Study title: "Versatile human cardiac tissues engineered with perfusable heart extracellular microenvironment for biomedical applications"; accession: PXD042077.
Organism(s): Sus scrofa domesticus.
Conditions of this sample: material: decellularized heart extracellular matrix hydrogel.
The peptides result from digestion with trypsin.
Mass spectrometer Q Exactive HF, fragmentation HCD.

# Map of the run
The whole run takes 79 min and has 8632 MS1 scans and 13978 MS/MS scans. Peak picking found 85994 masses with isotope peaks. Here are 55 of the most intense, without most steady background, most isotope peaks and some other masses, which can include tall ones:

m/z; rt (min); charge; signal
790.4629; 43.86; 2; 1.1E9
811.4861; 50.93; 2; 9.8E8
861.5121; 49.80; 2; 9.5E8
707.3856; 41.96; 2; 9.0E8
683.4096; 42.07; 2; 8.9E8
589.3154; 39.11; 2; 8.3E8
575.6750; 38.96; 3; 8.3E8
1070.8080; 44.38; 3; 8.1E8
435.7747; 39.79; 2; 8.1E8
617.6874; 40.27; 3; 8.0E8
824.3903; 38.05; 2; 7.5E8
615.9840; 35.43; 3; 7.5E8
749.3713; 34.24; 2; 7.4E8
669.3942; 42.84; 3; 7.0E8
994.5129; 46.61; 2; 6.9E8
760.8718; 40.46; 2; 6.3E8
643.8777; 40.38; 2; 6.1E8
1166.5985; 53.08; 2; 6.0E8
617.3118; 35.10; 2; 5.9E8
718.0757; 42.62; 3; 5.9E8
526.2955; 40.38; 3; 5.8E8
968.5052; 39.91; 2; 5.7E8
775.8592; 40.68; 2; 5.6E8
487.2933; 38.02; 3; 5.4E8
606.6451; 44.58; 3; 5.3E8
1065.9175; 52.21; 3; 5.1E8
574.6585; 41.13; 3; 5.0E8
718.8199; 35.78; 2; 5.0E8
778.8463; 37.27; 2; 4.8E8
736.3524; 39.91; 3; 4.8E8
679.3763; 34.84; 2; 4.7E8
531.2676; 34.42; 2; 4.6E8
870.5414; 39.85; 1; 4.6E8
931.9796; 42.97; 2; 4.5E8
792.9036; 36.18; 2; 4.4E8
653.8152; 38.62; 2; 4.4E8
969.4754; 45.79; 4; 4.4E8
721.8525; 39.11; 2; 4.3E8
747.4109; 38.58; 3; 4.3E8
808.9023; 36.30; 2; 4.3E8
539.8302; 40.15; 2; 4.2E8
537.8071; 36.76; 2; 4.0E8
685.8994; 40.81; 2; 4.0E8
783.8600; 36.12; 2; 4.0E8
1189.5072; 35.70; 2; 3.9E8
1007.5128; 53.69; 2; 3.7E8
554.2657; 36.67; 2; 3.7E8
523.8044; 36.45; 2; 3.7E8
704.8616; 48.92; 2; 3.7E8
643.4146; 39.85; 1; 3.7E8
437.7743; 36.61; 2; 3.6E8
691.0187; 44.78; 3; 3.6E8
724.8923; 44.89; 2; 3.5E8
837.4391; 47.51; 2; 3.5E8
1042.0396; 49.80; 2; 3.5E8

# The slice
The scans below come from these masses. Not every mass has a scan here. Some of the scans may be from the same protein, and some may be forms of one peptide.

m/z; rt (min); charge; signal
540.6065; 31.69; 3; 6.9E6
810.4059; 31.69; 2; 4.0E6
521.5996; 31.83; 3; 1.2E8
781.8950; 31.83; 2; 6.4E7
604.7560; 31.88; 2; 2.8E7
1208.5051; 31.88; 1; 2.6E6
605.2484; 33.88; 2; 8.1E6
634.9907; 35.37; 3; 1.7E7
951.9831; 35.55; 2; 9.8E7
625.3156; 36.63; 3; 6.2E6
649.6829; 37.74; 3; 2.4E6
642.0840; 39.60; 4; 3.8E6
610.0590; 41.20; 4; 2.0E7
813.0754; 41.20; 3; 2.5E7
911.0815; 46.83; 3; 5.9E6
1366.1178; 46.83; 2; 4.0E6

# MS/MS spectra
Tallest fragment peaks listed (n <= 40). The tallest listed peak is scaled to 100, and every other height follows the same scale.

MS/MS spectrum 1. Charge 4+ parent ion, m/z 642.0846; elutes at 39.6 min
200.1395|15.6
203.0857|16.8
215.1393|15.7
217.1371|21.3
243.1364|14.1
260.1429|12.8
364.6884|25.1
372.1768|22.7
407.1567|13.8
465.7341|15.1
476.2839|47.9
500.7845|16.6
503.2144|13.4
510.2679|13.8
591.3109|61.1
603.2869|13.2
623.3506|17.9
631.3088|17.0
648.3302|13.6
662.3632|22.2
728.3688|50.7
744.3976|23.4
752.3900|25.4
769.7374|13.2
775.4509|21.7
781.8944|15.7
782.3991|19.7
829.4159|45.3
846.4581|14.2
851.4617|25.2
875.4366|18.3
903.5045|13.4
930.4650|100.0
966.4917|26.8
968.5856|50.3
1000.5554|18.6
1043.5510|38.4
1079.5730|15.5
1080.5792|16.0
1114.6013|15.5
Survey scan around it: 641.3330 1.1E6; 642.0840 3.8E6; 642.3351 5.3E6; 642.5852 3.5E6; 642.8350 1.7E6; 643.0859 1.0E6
Annotation:
930.4650 y8
591.3109 y5
728.3688 y6
476.2839 y4
829.4159 y7
1043.5510 y9
364.6884 y6++
744.3976 b6
372.1768 internal LEE
782.3991 y13++ isotope
875.4366 b7
631.3088 b5
781.8944 y13++
215.1393 internal IT
465.7341 y8++
243.1364 internal LE
407.1567 internal YEN
503.2144 internal MLEE
260.1429 b2
Sequence: KMLEEIMKYENLITTHDSTIR (confidence 0.99)
From: Fibrinogen gamma chain (FGG, A0A8D1JIK3)

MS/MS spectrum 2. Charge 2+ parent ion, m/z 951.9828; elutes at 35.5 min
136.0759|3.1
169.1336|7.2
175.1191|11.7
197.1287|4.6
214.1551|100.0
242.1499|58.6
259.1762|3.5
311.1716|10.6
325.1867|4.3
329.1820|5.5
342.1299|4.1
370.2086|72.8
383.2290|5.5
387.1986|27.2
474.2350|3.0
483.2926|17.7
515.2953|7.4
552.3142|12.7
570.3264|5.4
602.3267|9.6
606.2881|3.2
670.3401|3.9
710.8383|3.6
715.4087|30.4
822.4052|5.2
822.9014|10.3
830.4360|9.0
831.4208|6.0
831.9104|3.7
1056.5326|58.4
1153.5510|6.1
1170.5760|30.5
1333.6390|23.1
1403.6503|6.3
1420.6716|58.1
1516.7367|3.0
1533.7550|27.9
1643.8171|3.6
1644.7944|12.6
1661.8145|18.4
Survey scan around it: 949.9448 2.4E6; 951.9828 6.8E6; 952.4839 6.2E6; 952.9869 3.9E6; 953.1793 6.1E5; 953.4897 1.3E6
Annotation:
214.1551 a2
370.2086 b3
242.1499 b2
1056.5326 y9
1420.6716 y12
1170.5760 y10
715.4087 y6
1533.7550 y13
387.1986 y3
1333.6390 y11
1661.8145 y14
483.2926 b4
552.3142 b5-H2O
1644.7944 y14-NH3
175.1191 y1
311.1716 internal QIS-H2O
822.9014 y14-NH3++
602.3267 y5
830.4360 y7
515.2953 y4
1403.6503 y12-NH3
1153.5510 y10-NH3
329.1820 internal QIS
570.3264 b5
822.4052 y14-H2O++
342.1299 internal PED
670.3401 internal PEDLSK
1643.8171 y14-H2O
710.8383 y12++
136.0759 imm Y
Sequence: [+57.0215]-AIQISYNPEDLSKPDR (confidence 0.70) or other (confidence 0.30)
From: Fibrinogen gamma chain (FGG, A0A8D1JIK3), if the peptide is right

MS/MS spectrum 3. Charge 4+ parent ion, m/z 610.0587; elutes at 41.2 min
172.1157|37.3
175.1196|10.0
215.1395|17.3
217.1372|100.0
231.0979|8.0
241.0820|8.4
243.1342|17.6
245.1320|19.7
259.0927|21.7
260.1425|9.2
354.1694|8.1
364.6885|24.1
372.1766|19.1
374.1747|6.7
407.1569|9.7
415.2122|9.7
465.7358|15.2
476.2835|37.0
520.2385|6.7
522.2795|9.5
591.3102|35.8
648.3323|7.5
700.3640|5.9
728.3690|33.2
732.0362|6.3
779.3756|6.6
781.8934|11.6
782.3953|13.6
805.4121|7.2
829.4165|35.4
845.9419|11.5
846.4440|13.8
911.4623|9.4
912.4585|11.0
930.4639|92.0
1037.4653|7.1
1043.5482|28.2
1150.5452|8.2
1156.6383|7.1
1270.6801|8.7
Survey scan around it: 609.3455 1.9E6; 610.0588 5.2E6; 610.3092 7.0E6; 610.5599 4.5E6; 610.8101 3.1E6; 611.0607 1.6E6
Compared with scan 1, the neutral mass is about 128.10 Da lighter. Shared peaks include scan 1's y5, y6, y6++, y7, y8, y8++, y9 and y13++.
Annotation:
217.1372 a2
930.4639 y8
476.2835 y4
591.3102 y5
829.4165 y7
728.3690 y6
1043.5482 y9
364.6885 y6++
259.0927 internal EE
245.1320 b2
372.1766 internal LEE
243.1342 internal LE
215.1395 internal IT
465.7358 y8++
846.4440 y14++ isotope
782.3953 y13++ isotope
781.8934 y13++
845.9419 y14++
912.4585 y8-H2O
175.1196 y1
415.2122 y7++
407.1569 internal YEN
522.2795 y9++
911.4623 y15++
260.1425 internal MK
1270.6801 y11
241.0820 internal EE-H2O
231.0979 internal EE-CO
1156.6383 y10
520.2385 internal YENL
374.1747 b3
700.3640 y12++
Sequence: MLEEIMKYENLITTHDSTIR (confidence 0.99)
From: Fibrinogen gamma chain (FGG, A0A8D1JIK3)

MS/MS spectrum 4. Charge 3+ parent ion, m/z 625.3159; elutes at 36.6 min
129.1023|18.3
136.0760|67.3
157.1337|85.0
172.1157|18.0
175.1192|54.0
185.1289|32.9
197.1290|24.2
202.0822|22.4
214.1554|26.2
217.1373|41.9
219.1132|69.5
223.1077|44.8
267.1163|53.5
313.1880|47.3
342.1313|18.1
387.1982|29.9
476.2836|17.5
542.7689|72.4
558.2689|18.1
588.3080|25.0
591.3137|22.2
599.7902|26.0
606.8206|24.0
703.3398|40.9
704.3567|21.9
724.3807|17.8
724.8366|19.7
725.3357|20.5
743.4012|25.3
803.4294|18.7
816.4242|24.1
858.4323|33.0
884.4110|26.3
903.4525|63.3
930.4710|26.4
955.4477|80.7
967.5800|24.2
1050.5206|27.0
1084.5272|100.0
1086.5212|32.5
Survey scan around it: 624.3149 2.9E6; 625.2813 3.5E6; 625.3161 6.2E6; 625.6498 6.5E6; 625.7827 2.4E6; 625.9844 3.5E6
Annotation:
1084.5272 y9
157.1337 a2
542.7689 y9++
136.0760 imm Y
175.1192 y1
313.1880 b3
858.4323 y7
185.1289 b2
387.1982 y3
599.7902 y10++
743.4012 y6
725.3357 y12++ isotope
724.8366 y12++
342.1313 internal PED
Sequence: AIQISYNPEDLS[+27.9949]KPDR (confidence 0.90)
From: Fibrinogen gamma chain (FGG, A0A8D1JIK3)

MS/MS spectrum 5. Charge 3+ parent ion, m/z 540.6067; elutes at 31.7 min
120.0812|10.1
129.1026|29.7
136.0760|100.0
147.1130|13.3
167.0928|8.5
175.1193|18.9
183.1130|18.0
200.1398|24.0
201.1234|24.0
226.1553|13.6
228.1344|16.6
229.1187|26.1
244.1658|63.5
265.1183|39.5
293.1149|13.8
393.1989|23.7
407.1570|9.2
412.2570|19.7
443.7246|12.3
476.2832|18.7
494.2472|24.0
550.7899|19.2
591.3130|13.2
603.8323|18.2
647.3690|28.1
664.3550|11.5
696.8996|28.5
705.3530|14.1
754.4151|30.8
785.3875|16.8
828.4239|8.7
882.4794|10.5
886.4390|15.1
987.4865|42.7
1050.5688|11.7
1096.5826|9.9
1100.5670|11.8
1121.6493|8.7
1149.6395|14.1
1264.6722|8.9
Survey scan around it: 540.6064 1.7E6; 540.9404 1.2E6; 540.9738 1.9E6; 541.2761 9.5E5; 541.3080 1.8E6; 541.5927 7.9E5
Compared with scan 3, the neutral mass is about 817.41 Da lighter. Shared peaks include scan 3's y1, y4 and y5.
Annotation:
136.0760 imm Y
987.4865 y8
265.1183 a2
200.1398 internal NL-CO
494.2472 y8++
393.1989 y6++
550.7899 y9++
175.1193 y1
476.2832 y4
785.3875 y6
228.1344 internal NL
886.4390 y7
293.1149 b2
591.3130 y5
443.7246 y7++
1100.5670 y9
664.3550 y11++
407.1570 b3
Sequence: YENLITTH[+57.0215]DSTIR (confidence 0.90)
From: Fibrinogen gamma chain (FGG, A0A8D1JIK3)

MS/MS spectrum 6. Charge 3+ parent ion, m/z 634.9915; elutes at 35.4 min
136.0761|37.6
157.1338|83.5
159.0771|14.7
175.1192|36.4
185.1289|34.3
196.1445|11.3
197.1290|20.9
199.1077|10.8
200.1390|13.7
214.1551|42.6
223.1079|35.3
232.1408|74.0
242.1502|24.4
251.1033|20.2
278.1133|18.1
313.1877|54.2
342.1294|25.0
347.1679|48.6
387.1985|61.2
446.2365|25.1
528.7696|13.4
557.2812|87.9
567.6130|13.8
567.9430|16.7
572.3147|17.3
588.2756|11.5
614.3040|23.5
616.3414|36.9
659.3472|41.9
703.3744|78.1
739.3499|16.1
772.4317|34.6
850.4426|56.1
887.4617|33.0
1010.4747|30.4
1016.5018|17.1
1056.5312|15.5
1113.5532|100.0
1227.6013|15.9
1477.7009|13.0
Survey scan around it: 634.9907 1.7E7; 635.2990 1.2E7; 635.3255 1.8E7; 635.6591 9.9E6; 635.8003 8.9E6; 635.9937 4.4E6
Relative to scan 4, the neutral mass is about 29.03 Da heavier. Shared peaks include that scan's b2, b3, y1 and y3. Shifted by that mass, divided by the ion's charge: scan 4's y6 to 772.4317, y9 to 1113.5532, y9++ to 557.2812, y10++ to 614.3040, y12++ to 739.3499.
Annotation:
1113.5532 y9
557.2812 y9++
157.1338 a2
387.1985 y3
313.1877 b3
214.1551 internal IQ-CO
659.3472 y5
136.0761 imm Y
175.1192 y1
223.1079 internal SY-CO
772.4317 y6
185.1289 b2
887.4617 b8
342.1294 internal PED
242.1502 internal IQ
614.3040 y10++
251.1033 internal SY
278.1133 internal YN
572.3147 y4
1016.5018 b9
739.3499 y12++
1227.6013 y10
1477.7009 y12
Sequence: AIQISYNPEDLSK[+57.0215]PDR (confidence 0.75) or other (confidence 0.25)
From: Fibrinogen gamma chain (FGG, A0A8D1JIK3), if the peptide is right

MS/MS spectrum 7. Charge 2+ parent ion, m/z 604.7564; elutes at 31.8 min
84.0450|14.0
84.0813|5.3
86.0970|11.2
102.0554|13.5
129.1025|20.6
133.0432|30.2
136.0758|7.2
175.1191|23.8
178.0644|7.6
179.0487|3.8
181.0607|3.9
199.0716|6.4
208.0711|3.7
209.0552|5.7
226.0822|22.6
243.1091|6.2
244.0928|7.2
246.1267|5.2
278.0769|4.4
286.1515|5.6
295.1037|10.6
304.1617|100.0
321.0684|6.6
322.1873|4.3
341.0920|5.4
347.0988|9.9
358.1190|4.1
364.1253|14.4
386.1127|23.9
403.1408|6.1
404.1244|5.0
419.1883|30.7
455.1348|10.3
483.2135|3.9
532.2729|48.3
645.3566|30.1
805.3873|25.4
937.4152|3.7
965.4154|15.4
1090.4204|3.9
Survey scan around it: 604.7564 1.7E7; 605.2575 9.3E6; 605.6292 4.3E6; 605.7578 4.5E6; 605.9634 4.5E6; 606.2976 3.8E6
Annotation:
304.1617 y2
532.2729 y4
419.1883 y3
133.0432 imm C(cam)
645.3566 y5
805.3873 y6
386.1127 b3-H2O
175.1191 y1
226.0822 b2-H2O
965.4154 y7
84.0450 imm E-H2O
102.0554 a1
86.0970 imm L/I
244.0928 b2
321.0684 internal C[+57.0215]C[+57.0215]
286.1515 y2-H2O
404.1244 b3
483.2135 y7++
Sequence: ENC[+57.0215]C[+57.0215]ILDER (confidence 0.99)
From: Fibrinogen gamma chain (FGG, A0A8D1JIK3)

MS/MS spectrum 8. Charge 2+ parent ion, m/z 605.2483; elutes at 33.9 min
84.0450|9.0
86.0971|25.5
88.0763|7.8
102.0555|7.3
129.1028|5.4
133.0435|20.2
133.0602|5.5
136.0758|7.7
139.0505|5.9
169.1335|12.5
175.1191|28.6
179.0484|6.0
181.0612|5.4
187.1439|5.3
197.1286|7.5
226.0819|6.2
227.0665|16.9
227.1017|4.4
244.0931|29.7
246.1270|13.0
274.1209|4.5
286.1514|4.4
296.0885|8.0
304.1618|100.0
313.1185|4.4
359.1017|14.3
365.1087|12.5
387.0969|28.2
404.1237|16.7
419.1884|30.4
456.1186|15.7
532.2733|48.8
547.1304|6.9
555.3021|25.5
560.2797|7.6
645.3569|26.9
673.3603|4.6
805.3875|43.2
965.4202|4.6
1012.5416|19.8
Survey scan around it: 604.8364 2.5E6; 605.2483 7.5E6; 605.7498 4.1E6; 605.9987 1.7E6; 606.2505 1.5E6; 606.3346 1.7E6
Compared with scan 7, the neutral mass is about 0.98 Da heavier. Shared peaks include scan 7's y1, y2, y3, y4, y5, y6 and y7.
Annotation:
304.1618 y2
532.2733 y4
805.3875 y6
419.1884 y3
175.1191 y1
387.0969 b3-H2O
645.3569 y5
86.0971 imm L/I
133.0435 imm C(cam)
227.0665 b2-H2O
246.1270 internal C[+57.0215]I-CO
84.0450 imm E-H2O
102.0555 a1
547.1304 b4-H2O
965.4202 y7
274.1209 internal C[+57.0215]I
286.1514 y2-H2O
Sequence: EN[+0.9840]C[+57.0215]C[+57.0215]ILDER (confidence 0.95)
From: Fibrinogen gamma chain (FGG, A0A8D1JIK3)

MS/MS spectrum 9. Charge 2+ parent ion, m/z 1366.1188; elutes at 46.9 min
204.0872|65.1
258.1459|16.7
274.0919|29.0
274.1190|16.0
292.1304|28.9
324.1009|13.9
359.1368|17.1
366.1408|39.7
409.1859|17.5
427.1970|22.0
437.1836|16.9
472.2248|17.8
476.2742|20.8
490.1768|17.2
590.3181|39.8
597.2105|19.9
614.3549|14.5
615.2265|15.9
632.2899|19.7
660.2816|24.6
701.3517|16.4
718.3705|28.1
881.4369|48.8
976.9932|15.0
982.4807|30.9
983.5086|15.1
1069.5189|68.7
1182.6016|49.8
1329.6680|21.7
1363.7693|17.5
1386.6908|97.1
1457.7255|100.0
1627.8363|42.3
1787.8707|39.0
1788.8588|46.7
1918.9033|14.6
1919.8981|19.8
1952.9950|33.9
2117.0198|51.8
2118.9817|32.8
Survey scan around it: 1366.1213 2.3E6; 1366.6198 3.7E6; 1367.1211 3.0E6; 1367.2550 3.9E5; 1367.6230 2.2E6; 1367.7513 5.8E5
Annotation:
1457.7255 y13
1386.6908 y12
1069.5189 y9
2117.0198 y19
1182.6016 y10
881.4369 y7
1627.8363 y15
590.3181 y5
1787.8707 y16
982.4807 y8
292.1304 b3
718.3705 y6
660.2816 internal PTMC[+57.0215]GI
1329.6680 y11
476.2742 y4
597.2105 b5-H2O
1919.8981 y17 isotope
490.1768 internal C[+57.0215]PTM
359.1368 internal C[+57.0215]PT
437.1836 b4-H2O
258.1459 y2-H2O
701.3517 y6-NH3
274.1190 b3-H2O
615.2265 b5
1918.9033 y17
324.1009 internal YC[+57.0215]
Sequence: FGSYC[+57.0215]PTMC[+57.0215]GIAGFLSTYQNTVEK (confidence 0.99)
From: Fibrinogen gamma chain (FGG, A0A8D1JIK3)

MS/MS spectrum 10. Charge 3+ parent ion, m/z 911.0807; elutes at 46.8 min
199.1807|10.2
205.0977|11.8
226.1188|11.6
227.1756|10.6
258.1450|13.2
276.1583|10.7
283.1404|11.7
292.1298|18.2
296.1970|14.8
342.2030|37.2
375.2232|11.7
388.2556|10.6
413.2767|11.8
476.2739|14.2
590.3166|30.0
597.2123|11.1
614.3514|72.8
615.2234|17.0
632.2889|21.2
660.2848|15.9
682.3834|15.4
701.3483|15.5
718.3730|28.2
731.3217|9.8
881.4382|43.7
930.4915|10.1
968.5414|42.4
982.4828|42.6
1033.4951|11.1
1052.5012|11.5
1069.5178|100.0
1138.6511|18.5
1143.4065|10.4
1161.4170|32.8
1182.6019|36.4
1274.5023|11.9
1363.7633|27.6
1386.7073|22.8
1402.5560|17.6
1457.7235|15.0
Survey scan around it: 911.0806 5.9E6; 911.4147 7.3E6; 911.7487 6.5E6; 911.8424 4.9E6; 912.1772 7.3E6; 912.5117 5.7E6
The same neutral mass as scan 9, in a different charge state and at about the same time. Recurring here: that scan's y4, y5, y6, y7, y8, y9, y10 and y13.
Annotation:
1069.5178 y9
881.4382 y7
982.4828 y8
1182.6019 y10
1161.4170 b10
590.3166 y5
718.3730 y6
292.1298 b3
1402.5560 b13
615.2234 b5
660.2848 internal PTMC[+57.0215]GI
701.3483 y6-NH3
1457.7235 y13
476.2739 y4
258.1450 y2-H2O
1274.5023 b11
205.0977 b2
375.2232 y3
1052.5012 y9-NH3
597.2123 b5-H2O
276.1583 y2
1143.4065 b10-H2O
Sequence: FGSYC[+57.0215]PTMC[+57.0215]GIAGFLSTYQNTVEK (confidence 0.99)
From: Fibrinogen gamma chain (FGG, A0A8D1JIK3)

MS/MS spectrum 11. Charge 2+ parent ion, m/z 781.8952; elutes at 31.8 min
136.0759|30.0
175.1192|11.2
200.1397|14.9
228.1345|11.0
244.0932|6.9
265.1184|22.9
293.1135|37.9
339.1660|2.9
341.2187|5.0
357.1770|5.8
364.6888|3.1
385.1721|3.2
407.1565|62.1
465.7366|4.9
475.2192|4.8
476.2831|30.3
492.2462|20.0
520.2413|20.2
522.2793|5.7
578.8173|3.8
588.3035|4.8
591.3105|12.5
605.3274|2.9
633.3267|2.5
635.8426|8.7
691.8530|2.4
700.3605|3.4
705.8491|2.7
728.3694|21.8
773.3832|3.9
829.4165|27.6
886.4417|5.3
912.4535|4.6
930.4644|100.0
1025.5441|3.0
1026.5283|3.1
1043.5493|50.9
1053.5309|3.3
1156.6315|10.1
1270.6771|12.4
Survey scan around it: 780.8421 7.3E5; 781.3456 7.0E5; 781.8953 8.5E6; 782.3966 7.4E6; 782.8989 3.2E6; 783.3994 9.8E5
Against scan 5, this peptide measures about 57.02 Da lighter. Shared peaks include scan 5's b2, b3, y1, y4 and y5. Moved by the same mass, divided by the ion's charge: scan 5's y6 to 728.3694, y6++ to 364.6888, y7 to 829.4165, y8 to 930.4644, y8++ to 465.7366.
Annotation:
930.4644 y8
407.1565 b3
1043.5493 y9
293.1135 b2
476.2831 y4
136.0759 imm Y
829.4165 y7
265.1184 a2
728.3694 y6
520.2413 b4
492.2462 a4
200.1397 internal NL-CO
591.3105 y5
1270.6771 y11
175.1192 y1
228.1345 internal NL
1156.6315 y10
635.8426 y11++
244.0932 internal EN
357.1770 internal ENL
522.2793 y9++
341.2187 internal NLI
465.7366 y8++
912.4535 y8-H2O
773.3832 prec-NH3++
578.8173 y10++
700.3605 y12++
1026.5283 y9-NH3
364.6888 y6++
1025.5441 y9-H2O
339.1660 internal ENL-H2O
605.3274 a5
633.3267 b5
691.8530 y12-NH3++
Sequence: YENLITTHDSTIR (confidence 0.99)
From: Fibrinogen gamma chain (FGG, A0A8D1JIK3)

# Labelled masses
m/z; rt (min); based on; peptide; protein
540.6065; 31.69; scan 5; YENLITTH[+57.0215]DSTIR; FGG
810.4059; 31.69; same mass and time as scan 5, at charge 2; YENLITTH[+57.0215]DSTIR; FGG
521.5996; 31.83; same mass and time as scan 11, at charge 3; YENLITTHDSTIR; FGG
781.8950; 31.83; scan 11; YENLITTHDSTIR; FGG
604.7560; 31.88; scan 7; ENC[+57.0215]C[+57.0215]ILDER; FGG
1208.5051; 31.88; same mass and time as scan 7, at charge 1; ENC[+57.0215]C[+57.0215]ILDER; FGG
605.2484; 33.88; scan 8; EN[+0.9840]C[+57.0215]C[+57.0215]ILDER; FGG
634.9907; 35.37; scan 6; AIQISYNPEDLSK[+57.0215]PDR (uncertain); FGG, if the peptide is right
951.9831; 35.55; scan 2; [+57.0215]-AIQISYNPEDLSKPDR (uncertain); FGG, if the peptide is right
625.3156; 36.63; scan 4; AIQISYNPEDLS[+27.9949]KPDR; FGG
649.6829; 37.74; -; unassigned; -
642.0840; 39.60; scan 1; KMLEEIMKYENLITTHDSTIR; FGG
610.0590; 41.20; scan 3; MLEEIMKYENLITTHDSTIR; FGG
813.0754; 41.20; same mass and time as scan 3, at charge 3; MLEEIMKYENLITTHDSTIR; FGG
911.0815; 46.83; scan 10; FGSYC[+57.0215]PTMC[+57.0215]GIAGFLSTYQNTVEK; FGG
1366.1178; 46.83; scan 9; FGSYC[+57.0215]PTMC[+57.0215]GIAGFLSTYQNTVEK; FGG

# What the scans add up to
- Scans 1, 3, 4, 5, 7, 8, 9, 10 and 11: 6 peptides of Fibrinogen gamma chain (FGG, A0A8D1JIK3). These scans cover residues 33-65, 90-105 and 115-135 of its 454 residues. Scans 2 and 6 may belong here too.